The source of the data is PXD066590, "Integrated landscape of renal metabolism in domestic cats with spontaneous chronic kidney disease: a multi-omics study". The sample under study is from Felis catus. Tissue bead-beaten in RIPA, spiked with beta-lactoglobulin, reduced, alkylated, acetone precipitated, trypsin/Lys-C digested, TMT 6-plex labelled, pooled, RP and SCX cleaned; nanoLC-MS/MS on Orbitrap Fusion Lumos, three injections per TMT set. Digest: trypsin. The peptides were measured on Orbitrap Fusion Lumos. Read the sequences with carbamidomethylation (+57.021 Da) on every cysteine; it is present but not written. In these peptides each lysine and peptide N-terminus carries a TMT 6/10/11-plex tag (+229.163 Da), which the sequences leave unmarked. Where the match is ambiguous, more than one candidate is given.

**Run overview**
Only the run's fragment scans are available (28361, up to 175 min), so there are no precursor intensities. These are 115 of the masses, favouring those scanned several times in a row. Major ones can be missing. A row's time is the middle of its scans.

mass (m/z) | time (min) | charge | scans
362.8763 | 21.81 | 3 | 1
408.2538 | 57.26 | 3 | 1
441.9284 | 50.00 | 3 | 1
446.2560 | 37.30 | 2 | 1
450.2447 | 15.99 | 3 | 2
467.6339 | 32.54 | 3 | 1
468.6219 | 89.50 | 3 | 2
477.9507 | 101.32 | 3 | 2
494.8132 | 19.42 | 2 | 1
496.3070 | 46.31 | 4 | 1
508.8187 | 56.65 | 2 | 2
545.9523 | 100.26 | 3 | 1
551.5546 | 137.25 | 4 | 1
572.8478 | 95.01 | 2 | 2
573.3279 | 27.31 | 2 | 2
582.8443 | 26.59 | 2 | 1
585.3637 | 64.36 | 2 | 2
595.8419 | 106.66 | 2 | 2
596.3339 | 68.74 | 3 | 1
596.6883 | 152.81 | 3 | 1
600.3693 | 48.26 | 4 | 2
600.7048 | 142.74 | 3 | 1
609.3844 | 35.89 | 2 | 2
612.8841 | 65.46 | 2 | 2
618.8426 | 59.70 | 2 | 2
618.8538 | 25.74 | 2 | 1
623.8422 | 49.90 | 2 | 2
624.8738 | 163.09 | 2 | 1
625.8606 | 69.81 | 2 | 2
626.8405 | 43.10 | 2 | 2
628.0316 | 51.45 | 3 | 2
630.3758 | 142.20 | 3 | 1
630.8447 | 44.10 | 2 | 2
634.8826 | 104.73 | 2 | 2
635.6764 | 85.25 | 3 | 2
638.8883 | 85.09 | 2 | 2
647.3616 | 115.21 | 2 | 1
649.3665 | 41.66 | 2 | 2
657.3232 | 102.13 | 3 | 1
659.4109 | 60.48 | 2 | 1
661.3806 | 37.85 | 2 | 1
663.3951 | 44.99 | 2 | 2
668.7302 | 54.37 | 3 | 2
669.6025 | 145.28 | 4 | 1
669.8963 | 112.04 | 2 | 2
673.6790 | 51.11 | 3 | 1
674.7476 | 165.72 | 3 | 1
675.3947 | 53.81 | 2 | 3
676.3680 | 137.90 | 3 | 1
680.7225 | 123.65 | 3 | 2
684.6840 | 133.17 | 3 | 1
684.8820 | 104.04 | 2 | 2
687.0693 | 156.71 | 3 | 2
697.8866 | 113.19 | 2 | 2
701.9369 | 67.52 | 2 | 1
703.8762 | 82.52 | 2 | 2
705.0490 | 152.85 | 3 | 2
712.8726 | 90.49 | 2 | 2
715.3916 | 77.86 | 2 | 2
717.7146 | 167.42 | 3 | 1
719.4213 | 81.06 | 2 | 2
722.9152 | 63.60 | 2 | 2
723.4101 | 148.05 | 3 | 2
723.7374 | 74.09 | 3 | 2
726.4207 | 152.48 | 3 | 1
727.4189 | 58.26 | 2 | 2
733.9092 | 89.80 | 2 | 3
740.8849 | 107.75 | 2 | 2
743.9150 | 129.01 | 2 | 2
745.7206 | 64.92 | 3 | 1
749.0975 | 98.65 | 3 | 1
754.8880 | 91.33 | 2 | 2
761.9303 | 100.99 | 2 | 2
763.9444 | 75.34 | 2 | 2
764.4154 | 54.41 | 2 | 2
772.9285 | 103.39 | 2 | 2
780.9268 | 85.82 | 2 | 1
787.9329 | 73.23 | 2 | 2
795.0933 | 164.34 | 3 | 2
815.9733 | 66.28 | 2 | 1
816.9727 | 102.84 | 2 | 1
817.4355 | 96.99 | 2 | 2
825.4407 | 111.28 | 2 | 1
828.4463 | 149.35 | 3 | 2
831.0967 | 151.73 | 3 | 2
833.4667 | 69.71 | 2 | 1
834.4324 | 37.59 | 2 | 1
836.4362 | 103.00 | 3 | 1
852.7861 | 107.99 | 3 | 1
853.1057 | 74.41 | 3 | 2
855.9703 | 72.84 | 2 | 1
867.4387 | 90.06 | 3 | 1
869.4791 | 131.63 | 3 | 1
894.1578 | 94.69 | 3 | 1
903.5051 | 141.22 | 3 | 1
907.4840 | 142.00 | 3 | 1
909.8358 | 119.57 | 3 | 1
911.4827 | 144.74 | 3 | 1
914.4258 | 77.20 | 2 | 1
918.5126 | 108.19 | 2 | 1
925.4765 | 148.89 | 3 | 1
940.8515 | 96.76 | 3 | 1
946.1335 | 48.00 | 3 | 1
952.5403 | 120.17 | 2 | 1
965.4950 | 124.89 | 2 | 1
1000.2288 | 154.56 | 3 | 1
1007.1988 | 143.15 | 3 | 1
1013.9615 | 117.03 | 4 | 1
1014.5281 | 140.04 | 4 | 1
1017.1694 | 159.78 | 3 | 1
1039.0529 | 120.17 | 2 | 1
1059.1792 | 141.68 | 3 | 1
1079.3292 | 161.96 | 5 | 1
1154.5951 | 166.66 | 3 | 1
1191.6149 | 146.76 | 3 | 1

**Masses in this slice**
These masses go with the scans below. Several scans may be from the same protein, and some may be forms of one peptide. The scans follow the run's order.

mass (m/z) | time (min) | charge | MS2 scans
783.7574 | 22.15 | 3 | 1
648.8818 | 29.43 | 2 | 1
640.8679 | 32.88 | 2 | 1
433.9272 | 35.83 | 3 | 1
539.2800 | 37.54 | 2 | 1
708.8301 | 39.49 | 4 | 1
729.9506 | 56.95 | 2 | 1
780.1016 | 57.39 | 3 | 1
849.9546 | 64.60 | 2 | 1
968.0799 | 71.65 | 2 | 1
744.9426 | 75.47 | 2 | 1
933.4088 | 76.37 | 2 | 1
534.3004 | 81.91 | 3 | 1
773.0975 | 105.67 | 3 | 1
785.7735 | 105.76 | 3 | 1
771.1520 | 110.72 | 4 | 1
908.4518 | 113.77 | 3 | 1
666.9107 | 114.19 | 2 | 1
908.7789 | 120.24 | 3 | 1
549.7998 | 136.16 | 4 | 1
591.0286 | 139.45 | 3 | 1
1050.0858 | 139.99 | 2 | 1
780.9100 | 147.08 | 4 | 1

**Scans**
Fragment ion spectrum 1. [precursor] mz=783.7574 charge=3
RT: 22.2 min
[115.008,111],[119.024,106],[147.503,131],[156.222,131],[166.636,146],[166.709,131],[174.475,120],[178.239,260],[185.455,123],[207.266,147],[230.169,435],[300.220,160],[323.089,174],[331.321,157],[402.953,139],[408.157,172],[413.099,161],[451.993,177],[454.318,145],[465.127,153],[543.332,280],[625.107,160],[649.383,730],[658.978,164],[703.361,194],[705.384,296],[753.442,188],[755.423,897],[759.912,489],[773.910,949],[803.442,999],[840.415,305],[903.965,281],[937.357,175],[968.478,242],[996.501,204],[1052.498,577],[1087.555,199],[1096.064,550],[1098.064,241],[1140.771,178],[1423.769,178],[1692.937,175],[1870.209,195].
Assigned peaks: 230.169 cleaved tag | 543.332 b3 | 649.383 y7++ | 703.361 b4 | 705.384 b8++ | 755.423 y9++ | 773.910 b9++ | 803.442 y5 | 840.415 b5 | 903.965 y11++ | 968.478 y12++ | 1052.498 b7
Putative IDs:
1. ALECHPDKHPENSK (0.99)
From: J domain-containing protein (DNAJC12, A0ABI7Z2U6)

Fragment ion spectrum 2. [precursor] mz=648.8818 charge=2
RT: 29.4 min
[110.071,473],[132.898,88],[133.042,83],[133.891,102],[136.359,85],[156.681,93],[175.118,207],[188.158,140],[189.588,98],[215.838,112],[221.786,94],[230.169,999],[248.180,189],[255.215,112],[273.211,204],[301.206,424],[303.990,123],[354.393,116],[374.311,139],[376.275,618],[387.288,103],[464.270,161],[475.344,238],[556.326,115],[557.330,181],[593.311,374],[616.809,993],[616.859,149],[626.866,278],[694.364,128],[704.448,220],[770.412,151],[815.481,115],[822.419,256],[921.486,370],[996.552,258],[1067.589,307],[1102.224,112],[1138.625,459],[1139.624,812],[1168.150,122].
Assigned peaks: 230.169 cleaved tag | 273.211 a1 | 301.206 b1 | 376.275 y1 | 464.270 b2 | 475.344 y2 | 593.311 b3 | 694.364 b4 | 704.448 y4 | 815.481 y5-H2O | 822.419 b5 | 921.486 b6 | 996.552 y6
Putative IDs:
1. AYETQVK (0.99)
From: Peptidase M20 dimerisation domain-containing protein (PM20D1, A0ABI7XTH0)

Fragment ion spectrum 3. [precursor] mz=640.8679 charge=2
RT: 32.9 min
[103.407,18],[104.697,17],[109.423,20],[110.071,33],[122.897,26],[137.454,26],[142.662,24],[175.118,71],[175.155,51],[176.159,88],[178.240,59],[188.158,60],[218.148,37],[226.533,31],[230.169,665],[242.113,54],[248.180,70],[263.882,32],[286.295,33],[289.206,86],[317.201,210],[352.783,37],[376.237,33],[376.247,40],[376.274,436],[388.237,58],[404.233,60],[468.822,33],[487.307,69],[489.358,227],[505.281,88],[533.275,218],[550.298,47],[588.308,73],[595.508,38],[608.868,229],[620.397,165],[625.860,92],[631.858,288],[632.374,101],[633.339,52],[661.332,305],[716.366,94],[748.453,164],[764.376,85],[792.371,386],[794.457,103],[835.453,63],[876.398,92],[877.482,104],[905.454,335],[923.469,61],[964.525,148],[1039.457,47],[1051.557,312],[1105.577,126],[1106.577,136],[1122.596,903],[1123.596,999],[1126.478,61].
Assigned peaks: 230.169 cleaved tag | 289.206 a1 | 317.201 b1 | 376.237 a2 | 376.274 y1 | 404.233 b2 | 489.358 y2 | 505.281 a3 | 533.275 b3 | 620.397 y3 | 631.858 precursor-H2O++ | 633.339 a4 | 661.332 b4 | 748.453 y4 | 764.376 a5 | 792.371 b5 | 905.454 b6 | 964.525 y6
Putative IDs:
1. SSEQMLK (0.99)
From: Carbonic anhydrase (CA2, A0ABI7XXV4)

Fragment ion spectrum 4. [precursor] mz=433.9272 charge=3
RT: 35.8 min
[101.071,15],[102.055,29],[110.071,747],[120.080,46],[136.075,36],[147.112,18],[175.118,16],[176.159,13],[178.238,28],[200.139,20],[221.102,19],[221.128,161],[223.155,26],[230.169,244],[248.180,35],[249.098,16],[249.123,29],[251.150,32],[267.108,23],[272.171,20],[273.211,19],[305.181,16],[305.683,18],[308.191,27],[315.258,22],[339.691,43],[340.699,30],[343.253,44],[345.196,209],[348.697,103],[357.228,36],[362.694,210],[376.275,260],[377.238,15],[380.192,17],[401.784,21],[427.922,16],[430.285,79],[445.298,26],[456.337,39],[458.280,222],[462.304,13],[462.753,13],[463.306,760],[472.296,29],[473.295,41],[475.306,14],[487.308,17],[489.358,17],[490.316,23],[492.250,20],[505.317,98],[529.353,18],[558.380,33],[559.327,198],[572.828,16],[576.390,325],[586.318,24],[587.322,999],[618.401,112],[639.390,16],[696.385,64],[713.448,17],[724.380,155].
Assigned peaks: 102.055 imm E | 110.071 imm H | 223.155 y2-H2O++ | 230.169 cleaved tag | 249.098 int. EH-H2O | 251.150 int. HL | 267.108 int. EH | 345.196 b1 | 357.228 y4++ | 362.694 b4++ | 376.275 y1 | 380.192 int. LEH | 427.922 precursor-H2O+++ | 430.285 a2 | 445.298 y2-H2O | 458.280 b2 | 462.753 b6++ | 463.306 y2 | 558.380 y3-H2O | 559.327 a3 | 576.390 y3 | 587.322 b3 | 696.385 a4 | 713.448 y4 | 724.380 b4
Putative IDs:
1. N[Deamidated]LEHLSK (0.99)
From: Protein disulfide-isomerase (PDIA4, A0ABI8A4T8)

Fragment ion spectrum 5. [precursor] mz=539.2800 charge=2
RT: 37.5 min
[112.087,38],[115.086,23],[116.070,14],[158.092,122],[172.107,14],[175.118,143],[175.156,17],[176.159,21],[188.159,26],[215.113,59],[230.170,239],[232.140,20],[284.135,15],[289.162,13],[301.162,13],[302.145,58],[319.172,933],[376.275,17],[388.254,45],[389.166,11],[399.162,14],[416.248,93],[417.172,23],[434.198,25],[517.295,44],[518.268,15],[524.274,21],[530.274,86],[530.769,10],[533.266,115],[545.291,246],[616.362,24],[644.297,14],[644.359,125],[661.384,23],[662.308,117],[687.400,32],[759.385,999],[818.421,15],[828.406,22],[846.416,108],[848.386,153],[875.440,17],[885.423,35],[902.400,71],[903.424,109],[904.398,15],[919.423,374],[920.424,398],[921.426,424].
Assigned peaks: 112.087 imm R-NH3 | 158.092 y1-NH3 | 175.118 y1 | 215.113 y2-NH3 | 230.170 cleaved tag | 232.140 y2 | 301.162 y3-H2O | 302.145 y3-NH3 | 319.172 y3 | 388.254 a1 | 416.248 b1 | 417.172 y4-NH3 | 434.198 y4 | 517.295 a2 | 530.274 precursor-H2O++ | 530.769 precursor-NH3++ | 533.266 y5 | 545.291 b2 | 616.362 a3 | 644.297 y6-H2O | 644.359 b3 | 662.308 y6 | 759.385 b4 | 818.421 a5 | 828.406 b5-H2O | 846.416 b5 | 885.423 b6-H2O
Putative IDs:
1. WEVDSGR (0.99)
From: Medium-chain specific acyl-CoA dehydrogenase, mitochondrial (ALDH1A3, A0ABI7Y1A1)

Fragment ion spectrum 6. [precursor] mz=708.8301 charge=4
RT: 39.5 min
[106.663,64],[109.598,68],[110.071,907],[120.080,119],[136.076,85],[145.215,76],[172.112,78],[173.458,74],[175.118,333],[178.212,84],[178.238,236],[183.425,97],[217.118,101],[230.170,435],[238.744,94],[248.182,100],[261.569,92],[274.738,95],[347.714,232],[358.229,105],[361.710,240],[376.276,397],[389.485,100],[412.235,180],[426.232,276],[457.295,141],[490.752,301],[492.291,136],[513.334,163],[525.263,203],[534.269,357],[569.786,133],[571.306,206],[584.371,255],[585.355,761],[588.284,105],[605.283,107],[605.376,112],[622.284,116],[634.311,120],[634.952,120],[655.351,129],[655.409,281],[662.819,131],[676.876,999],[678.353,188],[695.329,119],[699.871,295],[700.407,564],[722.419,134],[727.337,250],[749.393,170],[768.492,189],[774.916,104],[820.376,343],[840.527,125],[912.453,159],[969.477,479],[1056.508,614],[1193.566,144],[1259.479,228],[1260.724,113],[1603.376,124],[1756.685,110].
Assigned peaks: 110.071 imm H | 120.080 imm F | 136.076 imm Y | 175.118 y1 | 230.170 cleaved tag | 358.229 b1 | 361.710 b4++ | 426.232 b5++ | 457.295 b2 | 490.752 b6++ | 492.291 y4 | 525.263 b7-H2O++ | 534.269 b7++ | 569.786 b8++ | 585.355 b3 | 588.284 y11-H2O++ | 634.311 b9++ | 662.819 b10++ | 678.353 y6 | 722.419 b4 | 727.337 b11++ | 749.393 y7 | 820.376 b13++ | 912.453 y8 | 969.477 y9 | 1056.508 y10 | 1193.566 y11
Putative IDs:
1. QVQHEESAEGEADHSGYAGELGFR (0.99)
From: Ubiquitin recognition factor in ER associated degradation 1 (UFD1, A0ABI7ZZC1)

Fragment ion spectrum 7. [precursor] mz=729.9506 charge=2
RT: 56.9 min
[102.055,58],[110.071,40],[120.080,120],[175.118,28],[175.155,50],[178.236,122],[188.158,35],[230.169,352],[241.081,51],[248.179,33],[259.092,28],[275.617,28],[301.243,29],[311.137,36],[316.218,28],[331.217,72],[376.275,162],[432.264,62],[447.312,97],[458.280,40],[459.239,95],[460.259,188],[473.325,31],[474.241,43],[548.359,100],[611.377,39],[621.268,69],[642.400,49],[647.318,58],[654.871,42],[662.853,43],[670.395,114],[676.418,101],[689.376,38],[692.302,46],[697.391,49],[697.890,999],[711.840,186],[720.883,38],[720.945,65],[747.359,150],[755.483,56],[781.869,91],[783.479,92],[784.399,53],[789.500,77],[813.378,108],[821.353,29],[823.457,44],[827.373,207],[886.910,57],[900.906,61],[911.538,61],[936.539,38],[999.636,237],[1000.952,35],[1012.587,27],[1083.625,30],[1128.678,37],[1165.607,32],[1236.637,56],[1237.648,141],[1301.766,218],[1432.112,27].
Assigned peaks: 102.055 imm E | 230.169 cleaved tag | 331.217 b1 | 376.275 y1 | 432.264 a2 | 447.312 y2 | 460.259 b2 | 548.359 y3 | 642.400 a4 | 670.395 b4 | 676.418 y4 | 720.945 precursor-H2O++ | 755.483 a5 | 783.479 b5 | 789.500 y5 | 911.538 b6 | 999.636 y7 | 1012.587 b7 | 1083.625 b8 | 1128.678 y8
Putative IDs:
1. TEPLIQTAK (0.99)
From: T-complex protein 1 subunit epsilon (CCT5, A0ABI7YZ56)

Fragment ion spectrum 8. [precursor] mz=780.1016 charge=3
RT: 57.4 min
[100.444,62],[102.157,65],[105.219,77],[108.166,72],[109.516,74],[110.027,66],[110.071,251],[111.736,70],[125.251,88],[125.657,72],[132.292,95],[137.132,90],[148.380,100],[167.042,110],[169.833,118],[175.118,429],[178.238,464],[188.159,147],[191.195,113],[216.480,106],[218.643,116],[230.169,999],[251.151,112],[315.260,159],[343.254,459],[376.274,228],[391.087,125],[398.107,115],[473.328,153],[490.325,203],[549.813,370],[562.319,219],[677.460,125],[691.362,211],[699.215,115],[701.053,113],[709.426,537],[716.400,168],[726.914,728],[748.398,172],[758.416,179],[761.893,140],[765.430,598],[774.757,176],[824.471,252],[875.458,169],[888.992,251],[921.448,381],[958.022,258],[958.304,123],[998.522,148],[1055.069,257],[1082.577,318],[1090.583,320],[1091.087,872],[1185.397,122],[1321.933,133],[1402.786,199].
Assigned peaks: 110.071 imm H | 175.118 y1 | 230.169 cleaved tag | 315.260 a1 | 343.254 b1 | 490.325 b2 | 562.319 y4 | 691.362 y5 | 709.426 b9++ | 761.893 y10++ | 824.471 b11++ | 875.458 y13++ | 888.992 b12++ | 921.448 y7 | 998.522 y15++
Putative IDs:
1. LFVGGIKEDTEEHHLR (0.50)
2. IFVGGIKEDTEEHHLR (0.50)
The I/L forms fit the peaks equally well.
From: Heterogeneous nuclear ribonucleoproteins A2/B1 (HNRNPA2B1, A0ABI7XMU6)

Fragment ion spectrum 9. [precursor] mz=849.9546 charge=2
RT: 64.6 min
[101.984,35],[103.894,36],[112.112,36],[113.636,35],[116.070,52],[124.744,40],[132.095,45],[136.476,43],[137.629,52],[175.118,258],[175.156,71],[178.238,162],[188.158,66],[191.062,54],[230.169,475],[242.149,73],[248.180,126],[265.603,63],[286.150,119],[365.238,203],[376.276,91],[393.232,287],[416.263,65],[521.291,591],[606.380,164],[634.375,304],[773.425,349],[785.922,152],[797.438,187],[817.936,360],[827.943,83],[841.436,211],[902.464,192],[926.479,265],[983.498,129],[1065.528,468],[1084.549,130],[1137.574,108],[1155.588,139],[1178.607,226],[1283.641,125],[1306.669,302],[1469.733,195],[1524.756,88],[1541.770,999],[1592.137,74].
Assigned peaks: 175.118 y1 | 230.169 cleaved tag | 242.149 int. QI | 286.150 y2-NH3 | 365.238 a1 | 393.232 b1 | 416.263 y3 | 521.291 b2 | 606.380 a3 | 634.375 b3 | 773.425 y7 | 797.438 b4 | 841.436 precursor-NH3++ | 902.464 y8 | 926.479 b5 | 983.498 b6 | 1065.528 y9 | 1084.549 b7 | 1137.574 b8-H2O | 1155.588 b8 | 1178.607 y10 | 1283.641 b9 | 1306.669 y11
Putative IDs:
1. YQIYEGTAQIQR (0.99)
From: Medium-chain specific acyl-CoA dehydrogenase, mitochondrial (ALDH1A3, A0ABI7Y1A1)

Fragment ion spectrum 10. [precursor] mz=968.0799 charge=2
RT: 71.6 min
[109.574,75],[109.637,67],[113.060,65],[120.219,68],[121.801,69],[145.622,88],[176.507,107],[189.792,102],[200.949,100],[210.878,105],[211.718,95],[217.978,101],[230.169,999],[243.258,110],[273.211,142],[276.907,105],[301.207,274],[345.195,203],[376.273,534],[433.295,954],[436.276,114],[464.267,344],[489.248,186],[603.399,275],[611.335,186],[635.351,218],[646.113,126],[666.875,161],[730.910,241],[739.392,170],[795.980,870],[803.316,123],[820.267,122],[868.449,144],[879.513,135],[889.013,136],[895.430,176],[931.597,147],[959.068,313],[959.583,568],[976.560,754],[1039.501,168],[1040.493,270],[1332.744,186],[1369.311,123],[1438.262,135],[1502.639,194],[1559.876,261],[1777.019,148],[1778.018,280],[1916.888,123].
Assigned peaks: 230.169 cleaved tag | 345.195 b1 | 376.273 y1 | 489.248 b3 | 603.399 y3 | 666.875 b8++ | 730.910 b9++ | 795.980 y10++ | 879.513 y5 | 931.597 a5 | 959.068 precursor-H2O++ | 959.583 b5 | 976.560 y6 | 1332.744 b8 | 1559.876 b10
Putative IDs:
1. DSGLKPFEQVK (0.99)
From: Long-chain-fatty-acid--CoA ligase (ACSL1, A0ABI7X0L3)

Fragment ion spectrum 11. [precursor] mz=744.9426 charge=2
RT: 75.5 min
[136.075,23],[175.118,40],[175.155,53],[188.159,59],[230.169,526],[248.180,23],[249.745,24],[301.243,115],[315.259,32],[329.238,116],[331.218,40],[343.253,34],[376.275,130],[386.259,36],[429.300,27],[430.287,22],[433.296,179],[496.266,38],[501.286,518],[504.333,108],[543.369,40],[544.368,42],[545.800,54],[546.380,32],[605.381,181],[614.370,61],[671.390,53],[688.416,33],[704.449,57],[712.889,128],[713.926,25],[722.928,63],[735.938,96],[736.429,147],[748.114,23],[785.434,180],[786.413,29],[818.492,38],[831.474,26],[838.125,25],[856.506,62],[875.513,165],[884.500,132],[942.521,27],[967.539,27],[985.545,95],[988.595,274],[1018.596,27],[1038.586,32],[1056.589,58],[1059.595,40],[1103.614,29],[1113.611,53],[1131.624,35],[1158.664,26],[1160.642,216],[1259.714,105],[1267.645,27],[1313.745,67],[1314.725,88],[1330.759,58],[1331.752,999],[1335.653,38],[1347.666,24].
Assigned peaks: 230.169 cleaved tag | 301.243 a1 | 329.238 b1 | 376.275 y1 | 386.259 b2 | 433.296 y2 | 501.286 b3 | 504.333 y3 | 605.381 y4 | 614.370 b4 | 671.390 b5 | 704.449 y5 | 735.938 precursor-H2O++ | 736.429 precursor-NH3++ | 785.434 b6 | 818.492 y6 | 856.506 a7 | 875.513 y7 | 884.500 b7 | 967.539 b8-H2O | 985.545 b8 | 988.595 y8 | 1056.589 b9 | 1103.614 y9 | 1113.611 b10 | 1160.642 y10
Putative IDs:
1. VGDLGNVTAGK (0.99)
From: Superoxide dismutase [Cu-Zn] (A0ABI7XFM9)

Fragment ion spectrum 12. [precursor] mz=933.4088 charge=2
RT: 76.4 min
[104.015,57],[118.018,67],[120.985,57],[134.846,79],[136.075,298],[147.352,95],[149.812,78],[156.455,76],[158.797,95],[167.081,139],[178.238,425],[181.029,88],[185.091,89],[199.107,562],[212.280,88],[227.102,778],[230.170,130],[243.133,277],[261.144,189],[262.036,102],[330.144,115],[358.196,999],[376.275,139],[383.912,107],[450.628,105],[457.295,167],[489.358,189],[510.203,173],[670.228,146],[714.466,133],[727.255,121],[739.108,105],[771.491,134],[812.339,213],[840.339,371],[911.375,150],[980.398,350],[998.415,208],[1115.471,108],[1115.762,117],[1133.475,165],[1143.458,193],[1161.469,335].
Assigned peaks: none made
Putative IDs: no peptide assigned

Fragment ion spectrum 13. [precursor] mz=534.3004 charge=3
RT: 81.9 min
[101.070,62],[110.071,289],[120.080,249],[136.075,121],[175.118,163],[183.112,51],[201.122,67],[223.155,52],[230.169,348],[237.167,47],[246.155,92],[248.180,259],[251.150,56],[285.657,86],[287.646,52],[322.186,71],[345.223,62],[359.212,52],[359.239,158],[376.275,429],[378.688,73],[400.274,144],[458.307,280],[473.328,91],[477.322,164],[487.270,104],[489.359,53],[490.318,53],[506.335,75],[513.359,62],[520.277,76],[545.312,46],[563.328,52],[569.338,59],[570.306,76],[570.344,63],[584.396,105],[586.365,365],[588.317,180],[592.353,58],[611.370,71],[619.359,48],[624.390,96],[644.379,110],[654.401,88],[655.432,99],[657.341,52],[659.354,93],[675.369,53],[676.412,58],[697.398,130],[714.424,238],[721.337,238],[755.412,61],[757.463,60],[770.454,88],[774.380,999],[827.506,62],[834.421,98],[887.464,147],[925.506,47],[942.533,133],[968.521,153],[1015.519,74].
Assigned peaks: 101.070 imm Q | 175.118 y1 | 230.169 cleaved tag | 246.155 y2 | 359.212 b1 | 359.239 y3 | 458.307 y4 | 487.270 b2 | 569.338 y5-NH3 | 570.306 b3-H2O | 586.365 y5 | 588.317 b3 | 659.354 b4 | 697.398 y6-NH3 | 714.424 y6 | 774.380 b5 | 827.506 y7 | 887.464 b6 | 925.506 y8-NH3 | 942.533 y8 | 1015.519 b7
Putative IDs:
1. EQTADLQQVLAR (0.99)
From: Serine/threonine-protein phosphatase CPPED1 (CPPED1, A0ABI7WIN5)

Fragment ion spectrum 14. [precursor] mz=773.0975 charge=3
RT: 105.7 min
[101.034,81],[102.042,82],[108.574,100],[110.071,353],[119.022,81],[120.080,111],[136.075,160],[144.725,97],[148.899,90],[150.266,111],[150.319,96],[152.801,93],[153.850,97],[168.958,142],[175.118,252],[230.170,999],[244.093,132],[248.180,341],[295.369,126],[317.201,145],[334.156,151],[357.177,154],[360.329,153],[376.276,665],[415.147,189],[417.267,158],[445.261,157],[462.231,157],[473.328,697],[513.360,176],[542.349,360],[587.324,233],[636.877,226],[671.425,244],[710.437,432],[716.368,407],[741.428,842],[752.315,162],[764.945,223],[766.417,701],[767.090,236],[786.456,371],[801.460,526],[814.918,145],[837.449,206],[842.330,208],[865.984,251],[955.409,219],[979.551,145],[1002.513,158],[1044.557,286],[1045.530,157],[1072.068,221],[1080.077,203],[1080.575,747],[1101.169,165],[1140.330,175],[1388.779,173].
Assigned peaks: 175.118 y1 | 230.170 cleaved tag | 317.201 b1 | 357.177 int. ELN | 417.267 a2 | 445.261 b2 | 587.324 y5 | 636.877 b7++ | 671.425 b4 | 716.368 y6 | 766.417 y11++ | 767.090 precursor-H2O+++ | 786.456 b5 | 801.460 b10++ | 814.918 y12-H2O++ | 865.984 b11++ | 979.551 b13++ | 1045.530 y9 | 1072.068 b15++
Putative IDs:
1. SQLIDKETLDELNQGR (0.99)
From: Epiplakin 1 (EPPK1, A0ABI7VST6)

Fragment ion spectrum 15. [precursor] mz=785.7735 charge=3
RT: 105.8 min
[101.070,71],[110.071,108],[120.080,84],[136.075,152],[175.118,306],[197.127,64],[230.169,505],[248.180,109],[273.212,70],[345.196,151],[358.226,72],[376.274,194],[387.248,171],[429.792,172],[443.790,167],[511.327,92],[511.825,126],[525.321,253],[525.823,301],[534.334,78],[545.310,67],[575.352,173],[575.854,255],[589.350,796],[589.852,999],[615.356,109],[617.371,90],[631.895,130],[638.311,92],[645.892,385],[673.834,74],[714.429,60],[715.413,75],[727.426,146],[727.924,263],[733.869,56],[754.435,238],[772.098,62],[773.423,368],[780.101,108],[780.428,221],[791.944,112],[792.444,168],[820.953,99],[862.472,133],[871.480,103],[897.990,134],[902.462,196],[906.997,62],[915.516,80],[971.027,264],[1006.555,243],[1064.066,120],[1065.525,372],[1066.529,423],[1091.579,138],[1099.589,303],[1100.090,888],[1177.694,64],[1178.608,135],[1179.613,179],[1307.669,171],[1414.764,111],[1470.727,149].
Against scan 9, this peptide measures about 656.40 Da heavier. Shared peaks include scan 9's y1, y7, y8, y9 and y10. Shifted by that mass: scan 9's b2 to 1177.694 (b6 here).
Assigned peaks: 101.070 imm Q | 136.075 imm Y | 175.118 y1 | 230.169 cleaved tag | 345.196 b1 | 387.248 b3++ | 443.790 b4++ | 525.321 b5++ | 525.823 b5++ isotope | 589.350 b6++ | 589.852 b6++ isotope | 615.356 y5 | 645.892 b7++ | 727.426 b8++ | 773.423 y7 | 780.101 precursor-NH3+++ | 780.428 precursor-NH3+++ isotope | 791.944 b9++ | 792.444 b9++ isotope | 862.472 b11-NH3++ | 897.990 b12-NH3++ | 902.462 y8 | 1065.525 y9 | 1066.529 y9 isotope | 1177.694 b6 | 1178.608 y10 | 1179.613 y10 isotope
Putative IDs:
1. DAKIYQIYEGTAQIQR (0.99)
From: Medium-chain specific acyl-CoA dehydrogenase, mitochondrial (ALDH1A3, A0ABI7Y1A1)

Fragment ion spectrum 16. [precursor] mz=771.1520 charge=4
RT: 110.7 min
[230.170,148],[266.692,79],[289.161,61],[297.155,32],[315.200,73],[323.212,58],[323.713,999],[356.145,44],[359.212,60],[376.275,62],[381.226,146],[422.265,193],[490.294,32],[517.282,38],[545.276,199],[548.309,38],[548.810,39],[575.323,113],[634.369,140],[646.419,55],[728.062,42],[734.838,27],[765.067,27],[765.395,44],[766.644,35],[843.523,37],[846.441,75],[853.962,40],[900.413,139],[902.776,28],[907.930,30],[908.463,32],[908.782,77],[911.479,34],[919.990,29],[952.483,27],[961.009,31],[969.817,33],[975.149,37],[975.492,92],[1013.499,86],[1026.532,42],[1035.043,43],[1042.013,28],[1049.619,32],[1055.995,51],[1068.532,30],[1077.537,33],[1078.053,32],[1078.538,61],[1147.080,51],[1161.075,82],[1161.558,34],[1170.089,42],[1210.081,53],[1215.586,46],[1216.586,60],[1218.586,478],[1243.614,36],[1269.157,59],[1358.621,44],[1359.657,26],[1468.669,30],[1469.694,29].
Assigned peaks: 230.170 cleaved tag | 266.692 y2++ | 297.155 int. PAQ | 315.200 y3-NH3++ | 323.713 y3++ | 356.145 int. EPE | 359.212 b1 | 376.275 y1 | 381.226 y4++ | 517.282 a3 | 545.276 b3 | 575.323 y12+++ | 634.369 y9++ | 646.419 y3 | 728.062 y16+++ | 766.644 precursor-H2O++++ | 846.441 y19+++ | 853.962 y12-NH3++ | 900.413 b6 | 902.776 b21+++ | 907.930 b13++ | 908.463 y21+++ | 911.479 y13-NH3++ | 919.990 y13++ | 961.009 y14-NH3++ | 1013.499 b7 | 1026.532 y15-NH3++ | 1035.043 y15++ | 1161.075 b18++ | 1161.558 b18++ isotope | 1210.081 b19-NH3++ | 1218.586 b19++ | 1243.614 b9 | 1269.157 y19++ | 1358.621 b10
Putative IDs:
1. EGEPEELMVDNWRPAQPLN[Deamidated]NRK (0.55)
From: Carbonic anhydrase (CA2, A0ABI7XXV4), if the peptide is right

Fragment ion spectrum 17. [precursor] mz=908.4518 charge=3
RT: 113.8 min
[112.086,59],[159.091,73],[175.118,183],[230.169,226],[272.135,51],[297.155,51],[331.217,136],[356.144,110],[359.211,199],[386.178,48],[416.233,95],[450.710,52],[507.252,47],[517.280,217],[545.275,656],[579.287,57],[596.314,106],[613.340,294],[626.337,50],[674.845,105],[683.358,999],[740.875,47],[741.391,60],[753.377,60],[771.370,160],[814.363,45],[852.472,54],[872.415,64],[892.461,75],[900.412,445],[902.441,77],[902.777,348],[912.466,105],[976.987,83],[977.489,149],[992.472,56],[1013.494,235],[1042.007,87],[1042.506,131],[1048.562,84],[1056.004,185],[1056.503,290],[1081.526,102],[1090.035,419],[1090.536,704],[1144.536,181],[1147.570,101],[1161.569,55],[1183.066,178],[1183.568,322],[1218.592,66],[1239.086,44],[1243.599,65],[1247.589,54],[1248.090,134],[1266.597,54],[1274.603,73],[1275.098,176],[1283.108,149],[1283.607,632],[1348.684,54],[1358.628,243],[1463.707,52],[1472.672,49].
Assigned peaks: 112.086 imm R-NH3 | 159.091 imm W | 175.118 y1 | 230.169 cleaved tag | 272.135 y2-NH3 | 297.155 int. PAQ | 331.217 a1 | 356.144 int. EPE | 359.211 b1 | 386.178 y3-NH3 | 416.233 b2 | 517.280 a3 | 545.275 b3 | 596.314 y5-NH3 | 613.340 y5 | 626.337 y10++ | 674.845 y11-NH3++ | 683.358 y11++ | 740.875 y12++ | 741.391 y6 | 771.370 b5 | 872.415 a6 | 892.461 y8-NH3 | 900.412 b6 | 902.441 precursor-H2O+++ | 902.777 precursor-NH3+++ | 912.466 y15++ | 976.987 y16++ | 977.489 y16++ isotope | 1013.494 b7 | 1048.562 y9-NH3 | 1056.004 b16++ | 1056.503 b16++ isotope | 1081.526 y18-NH3++ | 1090.035 y18++ | 1090.536 y18++ isotope | 1144.536 b8 | 1183.066 y20++ | 1183.568 y20++ isotope | 1243.599 b9 | 1266.597 b20-NH3++ | 1348.684 y11-NH3 | 1358.628 b10 | 1463.707 y12-NH3 | 1472.672 b11
Putative IDs:
1. EGEPEELMVDNWRPAQPLNNR (0.99)
From: Carbonic anhydrase (CA2, A0ABI7XXV4)

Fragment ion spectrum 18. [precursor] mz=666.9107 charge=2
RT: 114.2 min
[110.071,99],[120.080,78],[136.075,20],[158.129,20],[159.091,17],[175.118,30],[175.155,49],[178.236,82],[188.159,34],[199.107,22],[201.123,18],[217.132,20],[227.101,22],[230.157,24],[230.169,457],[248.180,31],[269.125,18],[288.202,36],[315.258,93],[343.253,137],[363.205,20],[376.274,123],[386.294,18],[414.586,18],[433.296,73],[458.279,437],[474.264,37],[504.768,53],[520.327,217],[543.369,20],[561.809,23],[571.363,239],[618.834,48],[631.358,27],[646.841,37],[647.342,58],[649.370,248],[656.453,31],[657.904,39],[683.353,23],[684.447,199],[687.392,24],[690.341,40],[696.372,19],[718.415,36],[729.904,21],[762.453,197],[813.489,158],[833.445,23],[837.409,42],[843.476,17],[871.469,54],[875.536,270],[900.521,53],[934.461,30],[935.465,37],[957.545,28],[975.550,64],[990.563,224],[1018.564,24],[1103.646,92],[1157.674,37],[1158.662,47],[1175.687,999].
Assigned peaks: 230.169 cleaved tag | 315.258 a1 | 343.253 b1 | 376.274 y1 | 433.296 y2 | 458.279 b2 | 520.327 y3 | 543.369 a3 | 571.363 b3 | 631.358 y4-H2O | 649.370 y4 | 656.453 a4 | 657.904 precursor-H2O++ | 684.447 b4 | 762.453 y5 | 813.489 b5 | 875.536 y6 | 900.521 b6 | 957.545 b7 | 990.563 y7
Putative IDs:
1. LDLIESGK (0.99)
From: Aldehyde dehydrogenase domain-containing protein (ALDH1A1, A0ABI7Y9T4)

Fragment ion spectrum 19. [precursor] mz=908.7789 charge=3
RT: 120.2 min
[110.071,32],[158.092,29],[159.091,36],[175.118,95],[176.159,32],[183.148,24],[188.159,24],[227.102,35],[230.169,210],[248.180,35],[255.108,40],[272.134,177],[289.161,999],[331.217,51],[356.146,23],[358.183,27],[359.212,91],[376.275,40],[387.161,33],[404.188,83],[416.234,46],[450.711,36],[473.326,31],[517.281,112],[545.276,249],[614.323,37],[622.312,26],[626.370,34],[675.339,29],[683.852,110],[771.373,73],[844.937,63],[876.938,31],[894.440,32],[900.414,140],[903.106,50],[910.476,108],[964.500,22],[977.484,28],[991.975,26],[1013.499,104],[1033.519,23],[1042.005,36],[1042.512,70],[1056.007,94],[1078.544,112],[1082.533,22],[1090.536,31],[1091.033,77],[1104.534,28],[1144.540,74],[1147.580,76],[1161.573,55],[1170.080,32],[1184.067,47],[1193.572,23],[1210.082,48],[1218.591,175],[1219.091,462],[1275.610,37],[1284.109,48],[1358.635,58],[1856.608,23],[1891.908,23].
Against scan 17, the neutral mass is about 0.98 Da heavier. The peaks in common include scan 17's b3, b5, b6, b7, b8, b10, b16++ and y1. Shifted by that mass, divided by the ion's charge: scan 17's y5 to 614.323, y11++ to 683.852, y16++ to 977.484, y18++ to 1090.536.
Assigned peaks: 158.092 y1-NH3 | 159.091 imm W | 175.118 y1 | 227.102 int. EP | 230.169 cleaved tag | 272.134 y2-NH3 | 289.161 y2 | 331.217 a1 | 356.146 int. EPE | 359.212 b1 | 387.161 y3-NH3 | 404.188 y3 | 416.234 b2 | 545.276 b3 | 614.323 y5 | 622.312 int. PAQPLN[Deamidated] | 675.339 y11-NH3++ | 683.852 y11++ | 771.373 b5 | 900.414 b6 | 903.106 precursor-NH3+++ | 910.476 y8 | 977.484 y16++ | 991.975 b15++ | 1013.499 b7 | 1042.005 y17++ | 1042.512 y17++ isotope | 1056.007 b16++ | 1090.536 y18++ | 1091.033 y18++ isotope | 1104.534 b17++ | 1144.540 b8 | 1210.082 b19-NH3++ | 1218.591 b19++ | 1219.091 b19++ isotope | 1275.610 b20++ | 1358.635 b10
Putative IDs:
1. EGEPEELMVDNWRPAQPLN[Deamidated]NR (0.99)
From: Carbonic anhydrase (CA2, A0ABI7XXV4)

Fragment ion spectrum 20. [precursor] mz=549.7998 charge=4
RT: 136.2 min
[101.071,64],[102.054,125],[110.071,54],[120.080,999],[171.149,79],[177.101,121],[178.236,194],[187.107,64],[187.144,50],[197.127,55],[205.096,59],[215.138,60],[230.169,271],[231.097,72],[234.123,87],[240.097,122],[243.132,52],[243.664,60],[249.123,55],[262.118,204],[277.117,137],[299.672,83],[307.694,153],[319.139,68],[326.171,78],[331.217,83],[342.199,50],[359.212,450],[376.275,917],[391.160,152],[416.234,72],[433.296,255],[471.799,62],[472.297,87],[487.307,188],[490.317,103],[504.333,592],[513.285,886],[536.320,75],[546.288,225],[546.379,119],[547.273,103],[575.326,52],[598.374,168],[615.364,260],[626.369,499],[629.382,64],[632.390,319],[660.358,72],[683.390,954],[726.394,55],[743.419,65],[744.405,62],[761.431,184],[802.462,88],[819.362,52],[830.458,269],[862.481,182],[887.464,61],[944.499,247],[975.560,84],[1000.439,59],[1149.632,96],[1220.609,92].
Assigned peaks: 101.071 imm Q | 102.054 imm E | 120.080 imm F | 177.101 int. GF-CO | 187.144 int. LT-CO | 197.127 int. LT-H2O | 205.096 int. GF | 215.138 int. LT | 230.169 cleaved tag | 231.097 int. TE | 234.123 int. FN-CO | 243.132 int. EL | 249.123 int. FE-CO | 262.118 int. FN | 277.117 int. FE | 319.139 int. GFN | 331.217 a1 | 359.212 b1 | 376.275 y1 | 391.160 int. NFE | 487.307 y2-NH3 | 504.333 y2 | 513.285 b3 | 598.374 a4 | 615.364 y3-NH3 | 626.369 b4 | 632.390 y3 | 683.390 b5 | 743.419 y4-H2O | 744.405 y4-NH3 | 761.431 y4 | 802.462 a6 | 830.458 b6 | 862.481 y5 | 944.499 b7 | 975.560 y6 | 1220.609 b9
Putative IDs:
1. EPGLGFNFELTEQQK as its M+1 isotope (0.99)
From: Medium-chain specific acyl-CoA dehydrogenase, mitochondrial (ALDH1A3, A0ABI7Y1A1)

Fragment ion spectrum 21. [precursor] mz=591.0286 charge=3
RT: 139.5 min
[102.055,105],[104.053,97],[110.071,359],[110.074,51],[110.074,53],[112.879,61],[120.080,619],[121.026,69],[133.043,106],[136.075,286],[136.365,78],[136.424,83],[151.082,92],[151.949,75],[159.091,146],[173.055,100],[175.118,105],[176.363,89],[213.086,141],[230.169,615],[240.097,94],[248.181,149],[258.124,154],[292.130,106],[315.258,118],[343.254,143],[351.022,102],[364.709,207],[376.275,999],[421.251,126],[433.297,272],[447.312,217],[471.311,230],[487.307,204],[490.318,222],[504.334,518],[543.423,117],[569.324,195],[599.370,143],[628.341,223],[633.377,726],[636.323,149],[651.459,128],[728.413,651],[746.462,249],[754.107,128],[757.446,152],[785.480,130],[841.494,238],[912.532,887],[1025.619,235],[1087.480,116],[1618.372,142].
Assigned peaks: 102.055 imm E | 230.169 cleaved tag | 315.258 a1 | 343.254 b1 | 376.275 y1 | 471.311 b2 | 487.307 y2-NH3 | 504.334 y2 | 599.370 b3 | 633.377 y3 | 728.413 b4 | 746.462 y4 | 841.494 b5 | 912.532 b6 | 1025.619 b7
Putative IDs:
1. LQQELALIEQK (0.99)
From: ELK domain-containing protein (AKAP9, A0ABI7WJN9)

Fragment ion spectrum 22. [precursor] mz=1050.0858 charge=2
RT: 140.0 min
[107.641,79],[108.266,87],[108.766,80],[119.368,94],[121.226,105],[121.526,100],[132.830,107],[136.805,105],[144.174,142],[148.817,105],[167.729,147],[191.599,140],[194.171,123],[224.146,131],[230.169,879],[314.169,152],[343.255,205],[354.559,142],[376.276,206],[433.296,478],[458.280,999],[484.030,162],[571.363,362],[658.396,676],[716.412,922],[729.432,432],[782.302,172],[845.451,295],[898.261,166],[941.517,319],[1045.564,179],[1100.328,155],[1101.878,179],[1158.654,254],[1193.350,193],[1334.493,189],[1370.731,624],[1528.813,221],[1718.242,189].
Assigned peaks: 230.169 cleaved tag | 343.255 b1 | 376.276 y1 | 433.296 y2 | 458.280 b2 | 571.363 b3 | 658.396 b4 | 716.412 y5 | 729.432 b5 | 845.451 y6 | 941.517 b7 | 1045.564 y8 | 1158.654 y9 | 1370.731 y11 | 1528.813 y13
Putative IDs:
1. IDISAPDLSLEGPEGK (0.99)
From: PDZ domain-containing protein (AHNAK, A0ABI8ARC1)

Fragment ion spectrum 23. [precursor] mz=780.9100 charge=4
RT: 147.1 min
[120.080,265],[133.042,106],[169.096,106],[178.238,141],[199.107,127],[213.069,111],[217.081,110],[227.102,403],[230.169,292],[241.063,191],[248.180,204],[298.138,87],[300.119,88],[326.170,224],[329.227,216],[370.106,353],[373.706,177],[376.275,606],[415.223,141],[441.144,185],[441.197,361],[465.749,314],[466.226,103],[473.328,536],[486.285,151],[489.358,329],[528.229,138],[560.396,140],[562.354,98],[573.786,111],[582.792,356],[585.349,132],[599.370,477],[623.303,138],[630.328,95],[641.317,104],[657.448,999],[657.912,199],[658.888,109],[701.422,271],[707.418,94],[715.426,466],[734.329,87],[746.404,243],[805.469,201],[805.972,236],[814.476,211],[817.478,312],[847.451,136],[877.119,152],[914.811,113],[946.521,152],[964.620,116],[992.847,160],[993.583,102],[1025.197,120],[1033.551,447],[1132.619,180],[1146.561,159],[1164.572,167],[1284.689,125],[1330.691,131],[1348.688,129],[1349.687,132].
Assigned peaks: 133.042 imm C(cam) | 230.169 cleaved tag | 298.138 int. APE | 326.170 int. PEV | 329.227 y4++ | 376.275 y1 | 415.223 int. VDSL | 441.197 int. PEVD | 486.285 b3 | 489.358 y2 | 528.229 int. PEVDS | 560.396 y3 | 599.370 b4 | 641.317 int. PEVDSL | 657.448 y4 | 746.404 b5 | 817.478 y5 | 847.451 b6 | 946.521 y6 | 1033.551 y7 | 1132.619 y8 | 1146.561 b9-H2O | 1164.572 b9 | 1284.689 b11-CH4SO | 1330.691 b11-H2O | 1348.688 b11 | 1349.687 b11 isotope
Putative IDs:
1. AQGIM[Oxidation]TTDTLAPEVDSLVSECPALK (0.99)
From: medium-chain acyl-CoA ligase (ACSM1, A0ABI7Z394)

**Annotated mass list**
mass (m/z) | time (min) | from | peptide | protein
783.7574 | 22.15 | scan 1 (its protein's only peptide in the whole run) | ALECHPDKHPENSK | DNAJC12 (rests on one peptide)
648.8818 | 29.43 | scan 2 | AYETQVK | PM20D1
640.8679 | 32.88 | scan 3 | SSEQMLK | CA2
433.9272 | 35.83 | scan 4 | N[Deamidated]LEHLSK | PDIA4
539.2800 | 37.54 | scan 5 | WEVDSGR | ALDH1A3
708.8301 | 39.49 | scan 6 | QVQHEESAEGEADHSGYAGELGFR | UFD1
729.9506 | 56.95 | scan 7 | TEPLIQTAK | CCT5
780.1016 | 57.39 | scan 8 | LFVGGIKEDTEEHHLR (I or L uncertain) | HNRNPA2B1
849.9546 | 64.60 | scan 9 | YQIYEGTAQIQR | ALDH1A3
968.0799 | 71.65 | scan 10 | DSGLKPFEQVK | ACSL1
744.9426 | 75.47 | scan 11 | VGDLGNVTAGK | Superoxide dismutase [Cu-Zn] (A0ABI7XFM9)
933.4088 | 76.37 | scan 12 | not assigned | -
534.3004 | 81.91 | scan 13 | EQTADLQQVLAR | CPPED1
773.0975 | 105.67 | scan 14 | SQLIDKETLDELNQGR | EPPK1
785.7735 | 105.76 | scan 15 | DAKIYQIYEGTAQIQR | ALDH1A3
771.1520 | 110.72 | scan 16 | EGEPEELMVDNWRPAQPLN[Deamidated]NRK (uncertain) | CA2, if the peptide is right
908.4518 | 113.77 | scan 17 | EGEPEELMVDNWRPAQPLNNR | CA2
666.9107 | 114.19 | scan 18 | LDLIESGK | ALDH1A1
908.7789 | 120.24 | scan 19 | EGEPEELMVDNWRPAQPLN[Deamidated]NR | CA2
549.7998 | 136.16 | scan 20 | EPGLGFNFELTEQQK as its M+1 isotope | ALDH1A3
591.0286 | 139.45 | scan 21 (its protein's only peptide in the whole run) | LQQELALIEQK | AKAP9 (rests on one peptide)
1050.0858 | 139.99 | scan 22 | IDISAPDLSLEGPEGK | AHNAK
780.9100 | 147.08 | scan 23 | AQGIM[Oxidation]TTDTLAPEVDSLVSECPALK | ACSM1

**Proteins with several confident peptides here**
- Scans 3, 17 and 19: 2 peptides of Carbonic anhydrase (CA2, A0ABI7XXV4). These scans cover residues 218-224 and 233-253 of its 260 residues. Scan 16 may belong here too.
- Scans 5, 9, 15 and 20: 4 peptides of Medium-chain specific acyl-CoA dehydrogenase, mitochondrial (ALDH1A3, A0ABI7Y1A1). These scans cover residues 92-106, 402-408 and 453-468 of its 481 residues.